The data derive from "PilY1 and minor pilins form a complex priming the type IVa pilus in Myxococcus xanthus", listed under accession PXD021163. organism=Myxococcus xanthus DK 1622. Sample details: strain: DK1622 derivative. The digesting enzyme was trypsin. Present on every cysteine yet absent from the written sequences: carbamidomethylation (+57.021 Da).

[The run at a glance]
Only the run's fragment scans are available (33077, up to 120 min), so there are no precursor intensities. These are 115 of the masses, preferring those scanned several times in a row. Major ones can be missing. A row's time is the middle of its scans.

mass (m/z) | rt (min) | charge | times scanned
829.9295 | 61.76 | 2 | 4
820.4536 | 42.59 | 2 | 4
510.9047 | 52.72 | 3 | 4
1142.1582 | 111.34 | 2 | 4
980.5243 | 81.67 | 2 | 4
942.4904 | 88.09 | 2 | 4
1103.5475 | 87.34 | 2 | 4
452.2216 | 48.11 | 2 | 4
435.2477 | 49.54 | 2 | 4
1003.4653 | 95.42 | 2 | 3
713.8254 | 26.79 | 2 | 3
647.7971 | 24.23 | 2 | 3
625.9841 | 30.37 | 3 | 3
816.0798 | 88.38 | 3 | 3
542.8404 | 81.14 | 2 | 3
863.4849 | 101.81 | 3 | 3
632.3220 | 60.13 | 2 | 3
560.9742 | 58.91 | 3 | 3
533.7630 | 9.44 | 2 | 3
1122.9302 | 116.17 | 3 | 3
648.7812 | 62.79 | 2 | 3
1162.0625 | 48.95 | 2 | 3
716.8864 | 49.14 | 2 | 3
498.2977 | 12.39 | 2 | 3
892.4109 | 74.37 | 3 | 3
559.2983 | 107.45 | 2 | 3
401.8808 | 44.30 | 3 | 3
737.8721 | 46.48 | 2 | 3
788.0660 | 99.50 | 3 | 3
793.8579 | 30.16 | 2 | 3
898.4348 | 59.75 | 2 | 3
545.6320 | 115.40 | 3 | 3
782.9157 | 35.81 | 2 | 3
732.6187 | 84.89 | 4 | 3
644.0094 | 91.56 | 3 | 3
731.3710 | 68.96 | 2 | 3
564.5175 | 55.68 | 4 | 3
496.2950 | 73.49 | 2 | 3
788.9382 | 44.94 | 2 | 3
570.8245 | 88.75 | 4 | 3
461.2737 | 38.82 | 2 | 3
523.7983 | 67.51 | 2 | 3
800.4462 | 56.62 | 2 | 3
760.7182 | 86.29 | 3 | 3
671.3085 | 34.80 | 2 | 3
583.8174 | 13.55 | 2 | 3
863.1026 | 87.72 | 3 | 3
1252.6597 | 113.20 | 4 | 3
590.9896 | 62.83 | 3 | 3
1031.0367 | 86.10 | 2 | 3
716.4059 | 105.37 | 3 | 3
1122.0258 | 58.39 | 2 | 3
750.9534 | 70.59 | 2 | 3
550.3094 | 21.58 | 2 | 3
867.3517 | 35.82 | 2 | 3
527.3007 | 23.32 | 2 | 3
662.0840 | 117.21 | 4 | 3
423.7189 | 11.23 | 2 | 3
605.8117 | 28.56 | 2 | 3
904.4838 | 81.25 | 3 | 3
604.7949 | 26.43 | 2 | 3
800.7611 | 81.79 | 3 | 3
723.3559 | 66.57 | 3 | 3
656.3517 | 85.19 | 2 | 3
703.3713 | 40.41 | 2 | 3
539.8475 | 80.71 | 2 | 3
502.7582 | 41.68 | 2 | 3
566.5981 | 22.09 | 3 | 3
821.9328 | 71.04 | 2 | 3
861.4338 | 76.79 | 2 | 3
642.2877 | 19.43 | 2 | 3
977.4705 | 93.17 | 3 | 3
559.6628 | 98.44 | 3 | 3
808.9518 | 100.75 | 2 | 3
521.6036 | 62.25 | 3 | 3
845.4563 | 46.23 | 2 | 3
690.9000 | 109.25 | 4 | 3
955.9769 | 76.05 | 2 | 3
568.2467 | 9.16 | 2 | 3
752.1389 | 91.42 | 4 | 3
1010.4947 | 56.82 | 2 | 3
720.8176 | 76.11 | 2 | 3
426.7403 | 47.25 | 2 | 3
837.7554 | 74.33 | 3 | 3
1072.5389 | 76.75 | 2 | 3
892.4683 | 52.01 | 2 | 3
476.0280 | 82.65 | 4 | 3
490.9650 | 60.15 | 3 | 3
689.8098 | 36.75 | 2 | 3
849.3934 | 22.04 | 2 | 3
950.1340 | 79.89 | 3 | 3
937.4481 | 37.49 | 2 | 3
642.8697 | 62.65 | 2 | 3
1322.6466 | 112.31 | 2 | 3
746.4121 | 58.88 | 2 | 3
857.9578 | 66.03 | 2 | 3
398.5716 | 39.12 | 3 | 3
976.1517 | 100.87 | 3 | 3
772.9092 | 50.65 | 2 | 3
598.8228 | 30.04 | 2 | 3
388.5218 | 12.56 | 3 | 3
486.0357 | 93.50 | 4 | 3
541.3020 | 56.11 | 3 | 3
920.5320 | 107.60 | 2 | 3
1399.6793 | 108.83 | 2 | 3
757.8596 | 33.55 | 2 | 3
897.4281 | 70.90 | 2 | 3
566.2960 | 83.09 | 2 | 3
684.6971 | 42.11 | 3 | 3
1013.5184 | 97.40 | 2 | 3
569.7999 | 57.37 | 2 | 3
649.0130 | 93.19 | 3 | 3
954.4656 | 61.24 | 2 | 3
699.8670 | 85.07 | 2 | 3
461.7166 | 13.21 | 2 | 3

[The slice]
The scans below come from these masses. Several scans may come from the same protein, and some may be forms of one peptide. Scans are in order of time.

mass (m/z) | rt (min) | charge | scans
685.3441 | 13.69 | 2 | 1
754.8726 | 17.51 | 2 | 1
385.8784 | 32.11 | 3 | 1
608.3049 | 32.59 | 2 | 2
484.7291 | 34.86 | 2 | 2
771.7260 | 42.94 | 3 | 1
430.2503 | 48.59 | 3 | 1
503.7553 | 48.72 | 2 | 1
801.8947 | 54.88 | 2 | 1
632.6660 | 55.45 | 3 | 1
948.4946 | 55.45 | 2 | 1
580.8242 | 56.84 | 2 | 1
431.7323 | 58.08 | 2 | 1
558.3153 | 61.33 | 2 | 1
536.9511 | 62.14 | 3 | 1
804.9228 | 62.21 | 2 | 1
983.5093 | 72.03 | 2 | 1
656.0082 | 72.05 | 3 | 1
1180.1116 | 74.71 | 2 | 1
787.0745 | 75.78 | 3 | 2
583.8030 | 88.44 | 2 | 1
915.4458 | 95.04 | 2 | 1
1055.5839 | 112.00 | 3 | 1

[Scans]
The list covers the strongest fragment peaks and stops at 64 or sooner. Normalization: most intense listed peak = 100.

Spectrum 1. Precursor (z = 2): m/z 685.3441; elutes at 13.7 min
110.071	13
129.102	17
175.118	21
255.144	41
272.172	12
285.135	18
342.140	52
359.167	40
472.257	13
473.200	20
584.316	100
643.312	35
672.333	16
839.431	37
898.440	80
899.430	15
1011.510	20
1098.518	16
Assigned peaks:
y1: 175.118
y2: 272.172
y6: 672.333
y8: 898.440
y9: 1011.510
y10(2+): 584.316
b3: 359.167
b4: 472.257
b10: 1098.518
y2-NH3: 255.144
b3-NH3: 342.140
Peptide candidates:
- SDRIPESQNAPR [99%]

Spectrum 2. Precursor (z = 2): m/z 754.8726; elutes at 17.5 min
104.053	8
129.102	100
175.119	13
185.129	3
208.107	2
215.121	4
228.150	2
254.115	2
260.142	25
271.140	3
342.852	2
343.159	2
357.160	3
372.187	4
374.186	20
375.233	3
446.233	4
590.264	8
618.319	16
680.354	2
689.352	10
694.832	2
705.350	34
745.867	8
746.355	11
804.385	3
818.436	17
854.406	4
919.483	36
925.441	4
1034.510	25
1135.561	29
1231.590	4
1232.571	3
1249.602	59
Assigned peaks:
y1: 175.119
y3: 375.233
y6: 618.319
y7: 705.350
y8: 818.436
y9: 919.483
y10: 1034.510
y11: 1135.561
y12: 1249.602
y13(2+): 689.352
b2: 260.142
b3: 374.186
b5: 590.264
b7: 804.385
y12-H2O: 1231.590
y12-NH3: 1232.571
y13-H2O(2+): 680.354
b3-NH3: 357.160
precursor-H2O(2+): 745.867
precursor-NH3(2+): 746.355
imm(M): 104.053
Peptide candidates:
- MKNTDTLSGGETVR [99%]

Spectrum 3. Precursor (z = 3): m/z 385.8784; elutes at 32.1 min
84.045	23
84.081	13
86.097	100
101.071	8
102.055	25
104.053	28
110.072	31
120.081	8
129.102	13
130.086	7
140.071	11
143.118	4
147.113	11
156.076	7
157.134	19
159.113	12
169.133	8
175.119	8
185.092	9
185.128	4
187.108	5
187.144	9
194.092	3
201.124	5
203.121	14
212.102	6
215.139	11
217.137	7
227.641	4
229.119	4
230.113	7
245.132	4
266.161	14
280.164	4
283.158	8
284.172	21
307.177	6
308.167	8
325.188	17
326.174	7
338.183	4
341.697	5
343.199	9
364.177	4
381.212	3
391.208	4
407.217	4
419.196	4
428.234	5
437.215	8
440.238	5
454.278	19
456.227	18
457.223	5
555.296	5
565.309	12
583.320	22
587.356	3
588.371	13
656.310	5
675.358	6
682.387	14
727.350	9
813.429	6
Assigned peaks:
y1: 147.113
y2: 284.172
y4: 454.278
y4(2+): 227.641
y5: 583.320
y6: 682.387
y6(2+): 341.697
y7: 813.429
y7(2+): 407.217
b2: 230.113
b3: 343.199
y1-H2O: 129.102
y1-NH3: 130.086
y2-H2O: 266.161
y5-H2O: 565.309
y5-H2O(2+): 283.158
b2-H2O: 212.102
b3-H2O: 325.188
b3-NH3: 326.174
b4-H2O: 456.227
b5-H2O: 555.296
a1: 101.071
TL-CO internal: 187.144
VE-CO internal: 201.124
TL internal: 215.139
LM-CO internal: 217.137
VE internal: 229.119
LM internal: 245.132
EGIH internal: 437.215
imm(E-H2O): 84.045
imm(K-NH3): 84.081
imm(L/I): 86.097
imm(E): 102.055
imm(M): 104.053
imm(H): 110.072
Peptide candidates:
- QTLMVEGIHK [99%]

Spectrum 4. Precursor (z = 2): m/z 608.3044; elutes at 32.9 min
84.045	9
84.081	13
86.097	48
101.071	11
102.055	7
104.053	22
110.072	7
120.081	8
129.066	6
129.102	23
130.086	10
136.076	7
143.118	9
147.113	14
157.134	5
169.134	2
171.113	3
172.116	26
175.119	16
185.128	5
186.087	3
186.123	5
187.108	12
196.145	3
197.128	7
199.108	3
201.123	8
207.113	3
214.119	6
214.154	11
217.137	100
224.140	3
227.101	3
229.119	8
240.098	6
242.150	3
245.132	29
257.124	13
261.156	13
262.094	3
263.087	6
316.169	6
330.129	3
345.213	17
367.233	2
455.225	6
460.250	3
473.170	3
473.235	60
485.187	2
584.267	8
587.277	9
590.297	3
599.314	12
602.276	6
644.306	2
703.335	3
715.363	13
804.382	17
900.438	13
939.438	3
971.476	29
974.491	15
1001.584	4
Assigned peaks:
y1: 147.113
y3: 261.156
y5: 473.235
y6: 602.276
y7: 715.363
y9: 900.438
y10: 971.476
b2: 245.132
b3: 316.169
y1-H2O: 129.102
y1-NH3: 130.086
y2-H2O: 186.123
y2-NH3: 187.108
y5-H2O: 455.225
y6-H2O: 584.267
a2: 217.137
AG internal: 129.066
IA-CO internal: 157.134
IA internal: 185.128
GQ internal: 186.087
EP-CO internal: 199.108
EP internal: 227.101
AGQ internal: 257.124
imm(E-H2O): 84.045
imm(K-NH3): 84.081
imm(L/I): 86.097
imm(Q): 101.071
imm(E): 102.055
imm(M): 104.053
Peptide candidates:
- MIAGQLEPDGGK [99%]
Likely interfering peptide: QLGITNEGVER (2+), giving y1 175.119, b2 242.150, y4 460.250, y6 703.335, y7 804.382, y9 974.491

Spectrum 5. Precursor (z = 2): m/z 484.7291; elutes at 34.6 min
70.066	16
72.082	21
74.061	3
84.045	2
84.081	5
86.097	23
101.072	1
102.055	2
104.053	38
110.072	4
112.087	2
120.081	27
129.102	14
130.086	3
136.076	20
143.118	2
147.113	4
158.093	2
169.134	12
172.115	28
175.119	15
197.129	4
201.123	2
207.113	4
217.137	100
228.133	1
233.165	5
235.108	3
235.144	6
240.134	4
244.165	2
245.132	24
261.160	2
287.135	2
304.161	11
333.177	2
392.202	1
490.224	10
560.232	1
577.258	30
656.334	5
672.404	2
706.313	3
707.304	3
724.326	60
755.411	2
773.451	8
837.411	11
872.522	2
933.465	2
Assigned peaks:
y1: 175.119
y2: 304.161
y4: 490.224
y5: 577.258
y6: 724.326
y7: 837.411
b2: 245.132
b3: 392.202
y1-NH3: 158.093
y2-NH3: 287.135
y5-NH3: 560.232
y6-H2O: 706.313
y6-NH3: 707.304
a2: 217.137
FS-CO internal: 207.113
LF-CO internal: 233.165
FS internal: 235.108
LF internal: 261.160
imm(E-H2O): 84.045
imm(L/I): 86.097
imm(E): 102.055
imm(M): 104.053
imm(R-NH3): 112.087
imm(F): 120.081
Peptide candidates:
- MLFSGEER [99%]

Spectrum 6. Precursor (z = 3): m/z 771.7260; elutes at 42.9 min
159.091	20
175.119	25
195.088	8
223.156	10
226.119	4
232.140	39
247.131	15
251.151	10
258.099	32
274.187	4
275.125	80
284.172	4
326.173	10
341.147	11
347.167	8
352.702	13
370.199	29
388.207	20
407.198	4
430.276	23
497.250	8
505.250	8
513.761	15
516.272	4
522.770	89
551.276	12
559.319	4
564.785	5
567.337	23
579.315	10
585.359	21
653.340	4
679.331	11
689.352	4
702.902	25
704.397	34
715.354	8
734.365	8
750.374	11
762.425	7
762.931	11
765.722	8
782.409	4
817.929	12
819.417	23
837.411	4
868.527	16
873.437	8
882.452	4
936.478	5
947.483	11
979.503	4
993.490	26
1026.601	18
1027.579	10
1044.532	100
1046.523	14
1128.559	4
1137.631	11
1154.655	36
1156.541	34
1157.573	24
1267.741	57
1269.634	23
Assigned peaks:
y1: 175.119
y2: 274.187
y4: 430.276
y5: 567.337
y5(2+): 284.172
y6: 704.397
y6(2+): 352.702
y7: 819.417
y8: 947.483
y9: 1044.532
y9(2+): 522.770
y10(2+): 579.315
y12(2+): 689.352
y14(2+): 782.409
y15(2+): 817.929
b5: 551.276
b6: 679.331
b7: 750.374
b8: 837.411
b9: 936.478
b10: 993.490
b10(2+): 497.250
b11: 1156.541
b12: 1269.634
y9-H2O(2+): 513.761
y16-NH3(2+): 873.437
a11: 1128.559
precursor-H2O(3+): 765.722
GH internal: 195.088
PQ internal: 226.119
HH-CO internal: 247.131
HH internal: 275.125
PQD internal: 341.147
imm(W): 159.091
Peptide candidates:
- IGWGHQASVGYLPQDHHGVVR [99%]

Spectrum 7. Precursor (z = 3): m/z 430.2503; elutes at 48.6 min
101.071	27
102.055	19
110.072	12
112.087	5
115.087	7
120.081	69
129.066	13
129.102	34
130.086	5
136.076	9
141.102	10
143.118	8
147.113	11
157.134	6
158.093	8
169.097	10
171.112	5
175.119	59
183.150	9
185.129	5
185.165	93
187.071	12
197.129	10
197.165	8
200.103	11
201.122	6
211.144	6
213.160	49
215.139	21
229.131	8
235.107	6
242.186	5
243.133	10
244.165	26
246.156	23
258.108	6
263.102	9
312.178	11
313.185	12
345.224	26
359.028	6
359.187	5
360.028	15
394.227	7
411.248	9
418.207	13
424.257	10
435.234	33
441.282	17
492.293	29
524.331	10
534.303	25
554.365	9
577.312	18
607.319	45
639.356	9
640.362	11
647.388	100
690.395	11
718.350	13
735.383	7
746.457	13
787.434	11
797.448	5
Assigned peaks:
y1: 175.119
y2: 246.156
y3: 345.224
y4: 492.293
y5: 607.319
y6: 735.383
b2: 242.186
b4: 441.282
b5: 554.365
b7: 797.448
y1-NH3: 158.093
y2-NH3: 229.131
y6-NH3: 718.350
y6-H2O(2+): 359.187
b4-NH3: 424.257
IAQ internal: 313.185
imm(Q): 101.071
imm(R-NH3): 112.087
imm(F): 120.081
Peptide candidates:
- KIAQLQDFVAR [99%]
Likely interfering peptide: IVIVPYR (2+), giving b2 213.160, y3 435.234, y4 534.303, y5 647.388, y6 746.457

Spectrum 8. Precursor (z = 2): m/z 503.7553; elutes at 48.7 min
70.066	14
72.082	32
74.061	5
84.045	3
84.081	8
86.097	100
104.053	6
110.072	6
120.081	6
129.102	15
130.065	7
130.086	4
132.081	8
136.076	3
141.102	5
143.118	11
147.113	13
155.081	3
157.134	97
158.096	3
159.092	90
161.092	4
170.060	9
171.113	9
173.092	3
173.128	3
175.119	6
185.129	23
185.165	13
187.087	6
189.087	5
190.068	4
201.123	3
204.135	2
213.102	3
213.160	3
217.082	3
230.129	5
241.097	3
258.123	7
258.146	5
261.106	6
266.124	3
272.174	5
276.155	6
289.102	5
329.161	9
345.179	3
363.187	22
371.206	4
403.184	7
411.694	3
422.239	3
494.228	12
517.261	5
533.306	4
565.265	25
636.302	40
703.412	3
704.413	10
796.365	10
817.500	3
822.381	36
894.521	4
Assigned peaks:
y1: 147.113
y2: 276.155
y3: 363.187
y4: 494.228
y5: 565.265
y6: 636.302
y7: 822.381
y7(2+): 411.694
b2: 185.129
b3: 371.206
y1-H2O: 129.102
y1-NH3: 130.086
y2-H2O: 258.146
y3-H2O: 345.179
y7-NH3(2+): 403.184
a2: 157.134
SE-CO internal: 189.087
SE internal: 217.082
WA-CO internal: 230.129
WA internal: 258.123
WAA internal: 329.161
imm(E-H2O): 84.045
imm(K-NH3): 84.081
imm(L/I): 86.097
imm(M): 104.053
imm(W): 159.092
Peptide candidates:
- ALWAAMSEK [99%]

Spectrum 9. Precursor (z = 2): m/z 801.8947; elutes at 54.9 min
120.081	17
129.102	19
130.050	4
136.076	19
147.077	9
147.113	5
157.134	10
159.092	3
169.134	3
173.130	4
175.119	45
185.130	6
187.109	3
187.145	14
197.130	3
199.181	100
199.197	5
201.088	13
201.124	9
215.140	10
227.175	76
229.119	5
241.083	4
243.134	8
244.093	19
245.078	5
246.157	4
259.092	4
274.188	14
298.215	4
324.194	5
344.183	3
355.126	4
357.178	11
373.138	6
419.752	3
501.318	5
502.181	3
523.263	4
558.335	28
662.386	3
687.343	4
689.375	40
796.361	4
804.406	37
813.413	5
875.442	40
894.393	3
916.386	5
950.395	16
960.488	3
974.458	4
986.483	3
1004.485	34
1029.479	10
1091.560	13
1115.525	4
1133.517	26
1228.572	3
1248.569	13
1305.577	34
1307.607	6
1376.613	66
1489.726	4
Assigned peaks:
y1: 175.119
y2: 274.188
y4: 501.318
y5: 558.335
y6: 689.375
y7: 804.406
y8: 875.442
y9: 1004.485
y10: 1133.517
y11: 1248.569
y12: 1305.577
y13: 1376.613
b2: 227.175
b3: 298.215
y9-H2O: 986.483
y10-H2O: 1115.525
a2: 199.181
LA-CO internal: 157.134
LA internal: 185.130
EA internal: 201.088
EE-H2O internal: 241.083
AGD internal: 244.093
DE internal: 245.078
EE internal: 259.092
LAGD internal: 357.178
AGDE internal: 373.138
Peptide candidates:
- ILAGDEEADMGNIVR [99%]

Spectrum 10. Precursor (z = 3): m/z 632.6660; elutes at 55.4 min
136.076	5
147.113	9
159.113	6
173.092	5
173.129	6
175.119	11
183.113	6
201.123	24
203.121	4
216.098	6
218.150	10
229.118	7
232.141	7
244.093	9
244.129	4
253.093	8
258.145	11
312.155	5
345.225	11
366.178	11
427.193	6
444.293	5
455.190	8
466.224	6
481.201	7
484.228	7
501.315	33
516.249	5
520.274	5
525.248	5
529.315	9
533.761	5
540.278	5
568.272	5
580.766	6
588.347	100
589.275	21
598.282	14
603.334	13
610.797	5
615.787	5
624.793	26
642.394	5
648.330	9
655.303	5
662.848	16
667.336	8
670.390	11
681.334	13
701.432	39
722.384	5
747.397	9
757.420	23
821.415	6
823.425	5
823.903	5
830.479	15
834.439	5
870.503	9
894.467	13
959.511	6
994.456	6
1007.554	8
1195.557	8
Assigned peaks:
y1: 175.119
y2: 232.141
y3: 345.225
y4: 444.293
y5: 501.315
y6: 588.347
y7: 701.432
y8: 830.479
y9: 959.511
y15(2+): 834.439
b2: 229.118
b3: 366.178
b4: 481.201
b6: 722.384
b7: 823.425
b9(2+): 533.761
b10: 1195.557
b10(2+): 598.282
b9-NH3(2+): 525.248
b10-H2O(2+): 589.275
a2: 201.123
TN internal: 216.098
NE internal: 244.093
DK internal: 244.129
HD internal: 253.093
ISG internal: 258.145
Peptide candidates:
- DLHDKLTNEEISGVLGR [99%]

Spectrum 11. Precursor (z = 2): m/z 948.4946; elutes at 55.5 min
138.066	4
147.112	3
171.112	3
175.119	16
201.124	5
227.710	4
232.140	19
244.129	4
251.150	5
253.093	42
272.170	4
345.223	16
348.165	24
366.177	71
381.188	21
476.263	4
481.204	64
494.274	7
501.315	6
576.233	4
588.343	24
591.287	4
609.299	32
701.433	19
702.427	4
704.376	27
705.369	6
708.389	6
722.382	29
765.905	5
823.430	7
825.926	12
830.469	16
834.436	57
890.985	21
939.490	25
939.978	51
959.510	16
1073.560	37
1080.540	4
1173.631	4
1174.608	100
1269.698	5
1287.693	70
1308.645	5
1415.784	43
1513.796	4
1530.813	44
Same neutral mass as scan 10, in a different charge state and at about the same time. The peaks in common include that scan's y2, y3, y5, y6, y7, y8, y9 and y15(2+).
Assigned peaks:
y1: 175.119
y2: 232.140
y3: 345.223
y5: 501.315
y6: 588.343
y7: 701.433
y8: 830.469
y9: 959.510
y10: 1073.560
y11: 1174.608
y12: 1287.693
y13: 1415.784
y13(2+): 708.389
y14: 1530.813
y14(2+): 765.905
y15(2+): 834.436
y16(2+): 890.985
b3: 366.177
b4: 481.204
b5: 609.299
b6: 722.382
b7: 823.430
b11: 1308.645
y14-NH3: 1513.796
y15-NH3(2+): 825.926
b3-H2O: 348.165
b5-H2O: 591.287
b6-H2O: 704.376
a2: 201.124
precursor-H2O(2+): 939.490
precursor-NH3(2+): 939.978
LG internal: 171.112
DK internal: 244.129
LH internal: 251.150
HD internal: 253.093
HDK internal: 381.188
LHDK internal: 494.274
Peptide candidates:
- DLHDKLTNEEISGVLGR [99%]

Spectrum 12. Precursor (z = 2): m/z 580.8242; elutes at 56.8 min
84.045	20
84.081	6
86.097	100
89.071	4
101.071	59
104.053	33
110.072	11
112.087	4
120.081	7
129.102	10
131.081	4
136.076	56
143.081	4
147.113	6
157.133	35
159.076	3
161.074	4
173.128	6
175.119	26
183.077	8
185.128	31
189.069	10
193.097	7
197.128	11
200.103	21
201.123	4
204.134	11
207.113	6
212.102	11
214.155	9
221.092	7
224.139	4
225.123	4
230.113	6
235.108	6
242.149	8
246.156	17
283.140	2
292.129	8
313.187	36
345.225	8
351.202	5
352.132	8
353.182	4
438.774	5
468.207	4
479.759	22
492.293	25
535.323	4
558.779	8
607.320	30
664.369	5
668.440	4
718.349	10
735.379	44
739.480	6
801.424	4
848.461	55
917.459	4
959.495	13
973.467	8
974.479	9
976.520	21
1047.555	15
Compared with scan 7, the neutral mass is about 128.10 Da lighter. Recurring here: scan 7's y1, y2, y3, y4, y5 and y6. Moved by the same mass: that scan's b4 to 313.187 (b3 here).
Assigned peaks:
y1: 175.119
y2: 246.156
y3: 345.225
y4: 492.293
y5: 607.320
y6: 735.379
y7: 848.461
y8: 976.520
y9: 1047.555
b2: 185.128
b3: 313.187
y6-NH3: 718.349
y8-NH3: 959.495
y8-H2O(2+): 479.759
a2: 157.133
AQ internal: 200.103
QL-CO internal: 214.155
QL internal: 242.149
imm(Q-NH3): 84.045
imm(L/I): 86.097
imm(Q): 101.071
imm(R-NH3): 112.087
imm(F): 120.081
Peptide candidates:
- IAQLQDFVAR [99%]
Likely interfering peptide: MGYAASALGNHELAFGK (3+), giving y1 147.113, b2 189.069, y2 204.134, y3 351.202, b3 352.132, y5 535.323, y6 664.369, y7 801.424

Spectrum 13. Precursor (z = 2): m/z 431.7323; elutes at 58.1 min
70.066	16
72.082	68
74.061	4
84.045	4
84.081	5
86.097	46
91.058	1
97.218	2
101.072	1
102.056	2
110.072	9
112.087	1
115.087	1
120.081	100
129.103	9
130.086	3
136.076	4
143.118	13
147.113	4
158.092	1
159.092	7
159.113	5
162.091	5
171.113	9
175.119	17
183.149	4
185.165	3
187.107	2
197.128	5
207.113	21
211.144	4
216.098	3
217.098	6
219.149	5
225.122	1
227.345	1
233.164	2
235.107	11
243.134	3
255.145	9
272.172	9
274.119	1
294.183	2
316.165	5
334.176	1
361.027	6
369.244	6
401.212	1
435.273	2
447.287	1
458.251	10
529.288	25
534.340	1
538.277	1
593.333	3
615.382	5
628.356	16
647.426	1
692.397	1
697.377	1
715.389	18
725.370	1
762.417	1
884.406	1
Assigned peaks:
y1: 175.119
y2: 272.172
y3: 458.251
y4: 529.288
y5: 628.356
y6: 715.389
b2: 235.107
b3: 334.176
y1-NH3: 158.092
y2-NH3: 255.145
y6-H2O: 697.377
b2-H2O: 217.098
b3-H2O: 316.165
a2: 207.113
VA-CO internal: 143.118
SV-CO internal: 159.113
VA internal: 171.113
SV internal: 187.107
imm(P): 70.066
imm(V): 72.082
imm(R-NH3): 112.087
imm(F): 120.081
imm(W): 159.092
Peptide candidates:
- FSVAWPR [99%]

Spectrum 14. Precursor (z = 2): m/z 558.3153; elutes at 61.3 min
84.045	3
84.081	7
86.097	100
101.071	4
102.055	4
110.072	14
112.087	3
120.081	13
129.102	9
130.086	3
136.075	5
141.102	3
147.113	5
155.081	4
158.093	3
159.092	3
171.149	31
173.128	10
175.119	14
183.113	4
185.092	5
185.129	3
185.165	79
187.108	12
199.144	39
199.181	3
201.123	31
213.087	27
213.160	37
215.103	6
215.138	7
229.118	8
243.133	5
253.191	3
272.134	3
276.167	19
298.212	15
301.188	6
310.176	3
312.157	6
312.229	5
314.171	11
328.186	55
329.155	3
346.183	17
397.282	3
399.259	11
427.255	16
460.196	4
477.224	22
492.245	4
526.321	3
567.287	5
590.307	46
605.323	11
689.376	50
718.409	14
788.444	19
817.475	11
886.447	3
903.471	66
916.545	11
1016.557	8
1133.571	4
Assigned peaks:
y1: 175.119
y3: 346.183
y4: 477.224
y5: 590.307
y6: 689.376
y7: 788.444
y8: 903.471
y9: 1016.557
b2: 213.160
b3: 328.186
b4: 427.255
b5: 526.321
y1-NH3: 158.093
y2-NH3: 272.134
y3-NH3: 329.155
y4-NH3: 460.196
y8-NH3: 886.447
b3-H2O: 310.176
a2: 185.165
a4: 399.259
VV-CO internal: 171.149
DV-CO internal: 187.108
VV internal: 199.144
LD-CO internal: 201.123
DV internal: 215.103
LD internal: 229.118
VVL internal: 312.229
DVV internal: 314.171
imm(L/I): 86.097
imm(R-NH3): 112.087
Peptide candidates:
- VLDVVLMGNR [99%]

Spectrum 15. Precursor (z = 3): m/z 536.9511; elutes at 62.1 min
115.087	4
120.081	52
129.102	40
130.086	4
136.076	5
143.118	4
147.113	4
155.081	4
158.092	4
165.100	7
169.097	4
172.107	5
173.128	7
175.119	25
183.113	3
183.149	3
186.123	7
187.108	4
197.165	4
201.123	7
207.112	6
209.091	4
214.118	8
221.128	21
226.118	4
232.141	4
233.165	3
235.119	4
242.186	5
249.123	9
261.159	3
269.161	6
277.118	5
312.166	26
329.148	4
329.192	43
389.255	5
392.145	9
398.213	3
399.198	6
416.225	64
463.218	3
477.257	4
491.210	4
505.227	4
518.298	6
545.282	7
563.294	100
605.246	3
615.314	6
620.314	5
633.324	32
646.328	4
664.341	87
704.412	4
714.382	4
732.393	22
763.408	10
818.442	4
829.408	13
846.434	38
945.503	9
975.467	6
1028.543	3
Assigned peaks:
y1: 175.119
y2: 232.141
y3: 329.192
y3(2+): 165.100
y4: 416.225
y5: 563.294
y6: 664.341
y7: 763.408
b2: 242.186
b3: 389.255
b4: 518.298
b5: 633.324
b6: 732.393
b7: 846.434
b8: 945.503
y1-NH3: 158.092
y3-NH3: 312.166
y4-H2O: 398.213
y4-NH3: 399.198
y5-H2O: 545.282
y6-H2O: 646.328
b3-H2O(2+): 186.123
b5-H2O: 615.314
b6-H2O: 714.382
b7-NH3: 829.408
b9-H2O: 1028.543
a7: 818.442
PG internal: 155.081
VT-CO internal: 173.128
VT-H2O internal: 183.113
VT internal: 201.123
VN internal: 214.118
TF-CO internal: 221.128
LF-CO internal: 233.165
TF internal: 249.123
LF internal: 261.159
FE internal: 277.118
DVN internal: 329.148
FED internal: 392.145
FEDV internal: 491.210
LFED internal: 505.227
imm(F): 120.081
Peptide candidates:
- KLFEDVNVTFSPGR [99%]

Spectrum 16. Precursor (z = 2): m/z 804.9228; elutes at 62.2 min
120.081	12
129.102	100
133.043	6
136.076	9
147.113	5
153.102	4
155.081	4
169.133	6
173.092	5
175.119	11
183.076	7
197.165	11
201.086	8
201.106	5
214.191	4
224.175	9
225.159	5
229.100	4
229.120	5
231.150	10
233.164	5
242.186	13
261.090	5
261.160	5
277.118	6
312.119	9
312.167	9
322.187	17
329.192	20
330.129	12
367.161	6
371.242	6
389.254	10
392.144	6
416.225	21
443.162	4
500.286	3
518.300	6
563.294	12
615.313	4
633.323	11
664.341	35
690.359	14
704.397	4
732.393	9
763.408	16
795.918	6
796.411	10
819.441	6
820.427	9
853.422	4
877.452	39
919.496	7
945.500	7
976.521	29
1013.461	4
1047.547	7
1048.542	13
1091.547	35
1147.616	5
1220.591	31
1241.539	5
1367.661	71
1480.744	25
The same neutral mass as scan 15, in a different charge state and at about the same time. The peaks in common include scan 15's b6, b8, y1, y3, y4, y5, y6 and y7.
Assigned peaks:
y1: 175.119
y3: 329.192
y4: 416.225
y5: 563.294
y6: 664.341
y7: 763.408
y8: 877.452
y9: 976.521
y10: 1091.547
y11: 1220.591
y12: 1367.661
y13: 1480.744
b2: 242.186
b3: 389.254
b4: 518.300
b5: 633.323
b6: 732.393
b8: 945.500
y3-NH3: 312.167
b2-H2O: 224.175
b2-NH3: 225.159
b3-H2O: 371.242
b4-H2O: 500.286
b5-H2O: 615.313
a2: 214.191
a6: 704.397
precursor-H2O(2+): 795.918
precursor-NH3(2+): 796.411
PG internal: 155.081
LF-CO internal: 233.164
LF internal: 261.160
FE internal: 277.118
FED internal: 392.144
imm(F): 120.081
Peptide candidates:
- KLFEDVNVTFSPGR [99%]

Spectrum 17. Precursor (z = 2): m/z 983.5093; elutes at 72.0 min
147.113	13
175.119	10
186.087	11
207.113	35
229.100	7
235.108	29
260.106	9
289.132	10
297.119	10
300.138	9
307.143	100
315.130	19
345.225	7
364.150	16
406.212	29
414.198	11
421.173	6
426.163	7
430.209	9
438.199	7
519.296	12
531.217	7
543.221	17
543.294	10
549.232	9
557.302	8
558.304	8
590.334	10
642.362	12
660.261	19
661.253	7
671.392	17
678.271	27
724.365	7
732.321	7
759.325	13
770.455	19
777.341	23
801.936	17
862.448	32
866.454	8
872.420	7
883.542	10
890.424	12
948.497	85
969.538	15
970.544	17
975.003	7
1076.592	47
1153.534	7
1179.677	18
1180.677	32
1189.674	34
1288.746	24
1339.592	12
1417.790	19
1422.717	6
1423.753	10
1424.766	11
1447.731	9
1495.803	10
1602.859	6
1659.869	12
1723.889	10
Assigned peaks:
y1: 147.113
y2: 307.143
y3: 406.212
y4: 519.296
y5: 590.334
y8: 948.497
y9: 1076.592
y10: 1189.674
y11: 1288.746
y12: 1417.790
y14: 1602.859
y14(2+): 801.936
y15(2+): 866.454
b2: 235.108
b3: 364.150
b4: 421.173
b5: 549.232
b6: 678.271
b7: 777.341
b8: 890.424
b13: 1447.731
b13(2+): 724.365
b15: 1659.869
y2-H2O: 289.132
b5-H2O: 531.217
b6-H2O: 660.261
b7-H2O: 759.325
b8-H2O: 872.420
a2: 207.113
precursor-NH3(2+): 975.003
GQ internal: 186.087
VC internal: 260.106
EGQ-H2O internal: 297.119
EGQ internal: 315.130
GQEV internal: 414.198
PFNA internal: 430.209
PFNAL internal: 543.294
PFNALV internal: 642.362
Peptide candidates:
- SFEGQEVIKPFNALVCK [99%]

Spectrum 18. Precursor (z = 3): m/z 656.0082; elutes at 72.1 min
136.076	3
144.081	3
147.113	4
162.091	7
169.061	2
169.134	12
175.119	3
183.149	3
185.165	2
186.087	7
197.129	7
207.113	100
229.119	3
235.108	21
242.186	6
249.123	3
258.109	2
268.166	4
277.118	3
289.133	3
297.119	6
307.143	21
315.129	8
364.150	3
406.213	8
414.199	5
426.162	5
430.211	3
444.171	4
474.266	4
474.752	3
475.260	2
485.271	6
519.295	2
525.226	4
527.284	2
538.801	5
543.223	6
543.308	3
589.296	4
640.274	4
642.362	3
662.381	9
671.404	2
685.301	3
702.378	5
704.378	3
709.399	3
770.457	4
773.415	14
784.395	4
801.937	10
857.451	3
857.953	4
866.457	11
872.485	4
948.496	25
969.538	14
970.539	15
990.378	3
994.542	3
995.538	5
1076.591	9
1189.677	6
The same neutral mass as scan 17, in a different charge state and at about the same time. Shared peaks include that scan's y2, y3, y4, y8, y9, y10, y14(2+) and y15(2+).
Assigned peaks:
y1: 147.113
y2: 307.143
y3: 406.213
y4: 519.295
y6: 704.378
y8: 948.496
y8(2+): 474.752
y9: 1076.591
y9(2+): 538.801
y10: 1189.677
y12(2+): 709.399
y14(2+): 801.937
y15(2+): 866.457
b2: 235.108
b3: 364.150
y2-H2O: 289.133
y15-H2O(2+): 857.451
y15-NH3(2+): 857.953
a2: 207.113
GQ internal: 186.087
EV internal: 229.119
FE-CO internal: 249.123
QE internal: 258.109
FE internal: 277.118
EGQ-H2O internal: 297.119
EGQ internal: 315.129
GQEV internal: 414.199
PFNA internal: 430.211
EGQE internal: 444.171
PFNALV internal: 642.362
Peptide candidates:
- SFEGQEVIKPFNALVCK [99%]
Likely interfering peptide: LKPMAGGEPIPVALDEVAR (3+), giving y1 175.119, b2 242.186, y4 474.266, y5 589.296, y6 702.378, y7 773.415, y8 872.485, y9 969.538, b10 994.542

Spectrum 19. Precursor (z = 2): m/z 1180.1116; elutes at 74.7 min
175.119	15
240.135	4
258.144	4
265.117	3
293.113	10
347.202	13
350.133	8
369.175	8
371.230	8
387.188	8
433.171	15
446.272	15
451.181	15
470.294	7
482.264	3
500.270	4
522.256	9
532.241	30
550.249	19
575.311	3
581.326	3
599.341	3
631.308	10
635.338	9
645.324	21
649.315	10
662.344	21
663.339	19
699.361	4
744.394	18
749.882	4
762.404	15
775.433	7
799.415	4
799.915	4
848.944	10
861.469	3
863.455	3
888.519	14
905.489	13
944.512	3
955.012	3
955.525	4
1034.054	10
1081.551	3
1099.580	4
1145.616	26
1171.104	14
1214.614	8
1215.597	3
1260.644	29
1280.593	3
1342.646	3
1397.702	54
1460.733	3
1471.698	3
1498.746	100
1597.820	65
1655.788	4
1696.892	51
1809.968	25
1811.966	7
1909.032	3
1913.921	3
Assigned peaks:
y1: 175.119
y3: 347.202
y4: 446.272
y5: 575.311
y6: 662.344
y7: 775.433
y8: 888.519
y10: 1145.616
y11: 1260.644
y12: 1397.702
y12(2+): 699.361
y13: 1498.746
y13(2+): 749.882
y14: 1597.820
y14(2+): 799.415
y15: 1696.892
y15(2+): 848.944
y16: 1809.968
y16(2+): 905.489
y17: 1909.032
y17(2+): 955.012
y19(2+): 1034.054
b2: 293.113
b3: 350.133
b4: 451.181
b5: 550.249
b6: 663.339
b7: 762.404
b8: 861.469
b10: 1099.580
b11: 1214.614
b12: 1342.646
b13: 1471.698
b17: 1913.921
b4-H2O: 433.171
b5-H2O: 532.241
b6-H2O: 645.324
b7-H2O: 744.394
b9-H2O: 944.512
b10-H2O: 1081.551
a2: 265.117
a5: 522.256
a6: 635.338
precursor-H2O(2+): 1171.104
GTV-H2O internal: 240.135
GTV internal: 258.144
GTVI internal: 371.230
EGTV internal: 387.188
y14(2+) 13C: 799.915
Peptide candidates:
- YEGTVIVVTHDQELISEVATR [98%]

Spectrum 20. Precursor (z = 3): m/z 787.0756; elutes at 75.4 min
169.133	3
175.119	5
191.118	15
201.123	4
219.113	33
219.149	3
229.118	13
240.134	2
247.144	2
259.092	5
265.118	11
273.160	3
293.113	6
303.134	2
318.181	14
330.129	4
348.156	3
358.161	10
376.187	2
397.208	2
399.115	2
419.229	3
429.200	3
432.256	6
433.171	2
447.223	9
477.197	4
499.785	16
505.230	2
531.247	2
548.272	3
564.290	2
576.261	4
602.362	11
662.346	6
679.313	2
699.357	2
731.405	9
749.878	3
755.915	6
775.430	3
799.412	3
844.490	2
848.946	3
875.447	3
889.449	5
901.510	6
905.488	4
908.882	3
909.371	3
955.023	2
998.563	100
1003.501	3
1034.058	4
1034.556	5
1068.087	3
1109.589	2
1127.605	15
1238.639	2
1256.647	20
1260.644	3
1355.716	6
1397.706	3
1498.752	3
The same neutral mass as scan 19, in a different charge state. The peaks in common include scan 19's y12(2+), y13, y13(2+), y14(2+), y15(2+), y16(2+), y17(2+) and y19(2+).
Assigned peaks:
y1: 175.119
y6: 662.346
y7: 775.430
y11: 1260.644
y12: 1397.706
y12(2+): 699.357
y13: 1498.752
y13(2+): 749.878
y14(2+): 799.412
y15(2+): 848.946
y16(2+): 905.488
y17(2+): 955.023
y19(2+): 1034.058
b2: 293.113
y10-H2O: 1127.605
b4-H2O: 433.171
a2: 265.118
y19(2+) 13C: 1034.556
Peptide candidates:
- YEGTVIVVTHDQELISEVATR [99%]
Likely interfering peptide: GADKDFNFAETYNPIDFGGQR (3+), giving y5 564.290, y6 679.313, y8 889.449, y9 1003.501

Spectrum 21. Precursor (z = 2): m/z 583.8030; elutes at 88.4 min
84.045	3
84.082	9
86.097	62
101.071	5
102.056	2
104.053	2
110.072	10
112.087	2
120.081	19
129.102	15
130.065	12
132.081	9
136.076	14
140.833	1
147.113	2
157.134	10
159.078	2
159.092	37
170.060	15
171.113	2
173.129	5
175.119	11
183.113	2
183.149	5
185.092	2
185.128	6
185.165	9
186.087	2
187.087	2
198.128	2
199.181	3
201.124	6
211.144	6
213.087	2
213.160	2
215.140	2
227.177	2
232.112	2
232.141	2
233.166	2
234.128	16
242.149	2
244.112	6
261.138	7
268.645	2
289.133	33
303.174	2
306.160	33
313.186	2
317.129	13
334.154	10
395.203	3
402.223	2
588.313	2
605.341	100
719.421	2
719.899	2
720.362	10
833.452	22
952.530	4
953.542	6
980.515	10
Assigned peaks:
y1: 175.119
y2: 232.141
y3: 395.203
y5: 605.341
y5(2+): 303.174
y6: 720.362
y7: 833.452
y8: 980.515
b2: 334.154
y5-NH3: 588.313
a2: 306.160
PL-CO internal: 183.149
DP-CO internal: 185.092
PL internal: 211.144
DP internal: 213.087
imm(L/I): 86.097
imm(R-NH3): 112.087
imm(F): 120.081
imm(Y): 136.076
imm(W): 159.092
Peptide candidates:
- WFLDPLYGR [99%]

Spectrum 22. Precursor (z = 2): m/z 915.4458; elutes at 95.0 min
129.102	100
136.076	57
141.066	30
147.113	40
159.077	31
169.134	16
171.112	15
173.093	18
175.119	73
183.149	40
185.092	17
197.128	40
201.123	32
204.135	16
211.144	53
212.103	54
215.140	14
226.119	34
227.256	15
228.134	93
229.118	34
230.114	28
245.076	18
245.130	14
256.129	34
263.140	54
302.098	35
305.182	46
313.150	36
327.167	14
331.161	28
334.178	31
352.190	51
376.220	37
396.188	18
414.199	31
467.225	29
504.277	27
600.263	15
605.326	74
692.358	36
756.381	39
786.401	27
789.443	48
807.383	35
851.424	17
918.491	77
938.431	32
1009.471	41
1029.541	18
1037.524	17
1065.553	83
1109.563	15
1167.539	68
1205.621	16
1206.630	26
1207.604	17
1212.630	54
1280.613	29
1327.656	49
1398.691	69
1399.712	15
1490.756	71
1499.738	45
Assigned peaks:
y1: 147.113
y2: 204.135
y3: 305.182
y4: 376.220
y5: 504.277
y6: 605.326
y8: 789.443
y9: 918.491
y10: 1065.553
y11: 1212.630
y12: 1327.656
y13: 1398.691
y14: 1499.738
b2: 159.077
b3: 230.114
b4: 331.161
y1-H2O: 129.102
b2-H2O: 141.066
b3-H2O: 212.103
b4-H2O: 313.150
b5-H2O: 414.199
b7-H2O: 600.263
Peptide candidates:
- GTATTADFFEALTQATGK [99%]

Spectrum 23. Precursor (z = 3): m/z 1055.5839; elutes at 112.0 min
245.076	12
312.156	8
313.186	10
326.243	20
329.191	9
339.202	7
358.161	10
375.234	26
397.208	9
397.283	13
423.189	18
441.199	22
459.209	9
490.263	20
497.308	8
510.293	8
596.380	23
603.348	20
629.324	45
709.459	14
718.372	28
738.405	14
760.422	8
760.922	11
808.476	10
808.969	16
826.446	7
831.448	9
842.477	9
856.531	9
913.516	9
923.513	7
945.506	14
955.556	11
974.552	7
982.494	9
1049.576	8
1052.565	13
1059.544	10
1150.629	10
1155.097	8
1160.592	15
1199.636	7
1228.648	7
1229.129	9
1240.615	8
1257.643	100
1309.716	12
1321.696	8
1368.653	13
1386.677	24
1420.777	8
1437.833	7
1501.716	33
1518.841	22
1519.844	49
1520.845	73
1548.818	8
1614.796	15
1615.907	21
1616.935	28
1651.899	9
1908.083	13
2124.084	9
Assigned peaks:
y3: 375.234
y4: 490.263
y5: 603.348
y6: 718.372
y7: 831.448
y8: 945.506
y9: 1059.544
y10: 1160.592
y11: 1257.643
y11(2+): 629.324
y12: 1386.677
y13: 1501.716
y14: 1614.796
y19: 2124.084
y21(2+): 1155.097
y22(2+): 1228.648
b3: 326.243
b4: 397.283
b6: 596.380
b7: 709.459
b8: 856.531
b14: 1437.833
b18: 1908.083
y11-NH3: 1240.615
y12-H2O: 1368.653
precursor-H2O(3+): 1049.576
LAQ internal: 313.186
Peptide candidates:
- VLLAQALFGKPEGLLLDEPTNNLDIDSIR [99%]
Likely interfering peptide: EDLTMPISEQLIVELYSK (2+), giving b2 245.076, b3 358.161, y3 397.208, b4 459.209, y4 510.293, y6 738.405, y13 1518.841

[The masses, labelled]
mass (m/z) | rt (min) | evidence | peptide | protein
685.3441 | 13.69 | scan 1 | SDRIPESQNAPR | Beta-glucosidase (Q1CY46)
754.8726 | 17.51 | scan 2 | MKNTDTLSGGETVR | Probable ATP-binding protein YbiT (Q1D3L9)
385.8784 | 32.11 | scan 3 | QTLMVEGIHK | Probable ATP-binding protein YbiT (Q1D3L9)
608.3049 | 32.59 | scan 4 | MIAGQLEPDGGK | Probable ATP-binding protein YbiT (Q1D3L9)
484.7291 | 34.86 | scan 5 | MLFSGEER | Probable ATP-binding protein YbiT (Q1D3L9)
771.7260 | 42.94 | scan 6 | IGWGHQASVGYLPQDHHGVVR | Probable ATP-binding protein YbiT (Q1D3L9)
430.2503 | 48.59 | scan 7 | KIAQLQDFVAR | Probable ATP-binding protein YbiT (Q1D3L9)
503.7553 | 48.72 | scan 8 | ALWAAMSEK | Probable ATP-binding protein YbiT (Q1D3L9)
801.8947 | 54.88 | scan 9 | ILAGDEEADMGNIVR | Probable ATP-binding protein YbiT (Q1D3L9)
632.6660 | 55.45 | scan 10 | DLHDKLTNEEISGVLGR | Probable ATP-binding protein YbiT (Q1D3L9)
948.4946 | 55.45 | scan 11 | DLHDKLTNEEISGVLGR | Probable ATP-binding protein YbiT (Q1D3L9)
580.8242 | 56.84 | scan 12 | IAQLQDFVAR | Probable ATP-binding protein YbiT (Q1D3L9)
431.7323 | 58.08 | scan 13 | FSVAWPR | Beta-glucosidase (Q1CY46)
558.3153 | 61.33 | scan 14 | VLDVVLMGNR | Probable ATP-binding protein YbiT (Q1D3L9)
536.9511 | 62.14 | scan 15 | KLFEDVNVTFSPGR | Probable ATP-binding protein YbiT (Q1D3L9)
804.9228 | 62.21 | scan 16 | KLFEDVNVTFSPGR | Probable ATP-binding protein YbiT (Q1D3L9)
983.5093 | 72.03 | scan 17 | SFEGQEVIKPFNALVCK | Probable ATP-binding protein YbiT (Q1D3L9)
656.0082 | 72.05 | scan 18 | SFEGQEVIKPFNALVCK | Probable ATP-binding protein YbiT (Q1D3L9)
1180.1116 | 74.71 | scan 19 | YEGTVIVVTHDQELISEVATR | Probable ATP-binding protein YbiT (Q1D3L9)
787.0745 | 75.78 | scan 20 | YEGTVIVVTHDQELISEVATR | Probable ATP-binding protein YbiT (Q1D3L9)
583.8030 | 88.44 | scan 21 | WFLDPLYGR | Beta-glucosidase (Q1CY46)
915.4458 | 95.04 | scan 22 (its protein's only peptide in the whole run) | GTATTADFFEALTQATGK | Aminopeptidase (Q1CZQ6) (rests on one peptide)
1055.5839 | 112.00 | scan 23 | VLLAQALFGKPEGLLLDEPTNNLDIDSIR | Probable ATP-binding protein YbiT (Q1D3L9)

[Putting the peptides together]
- Scans 1, 13 and 21: 3 peptides of Beta-glucosidase (MXAN_6555, Q1CY46). These scans cover residues 76-82, 247-255 and 306-317 of its 456 residues.
- Scans 2, 3, 4, 5, 6, 7, 8, 9, 10, 11, 12, 14, 15, 16, 17, 18, 19, 20 and 23: 15 peptides of Probable ATP-binding protein YbiT (MXAN_4586, Q1D3L9). These scans cover residues 15-28, 46-60, 79-97, 162-190, 259-269, 315-341, 361-393, 404-442 and 480-500 of its 532 residues.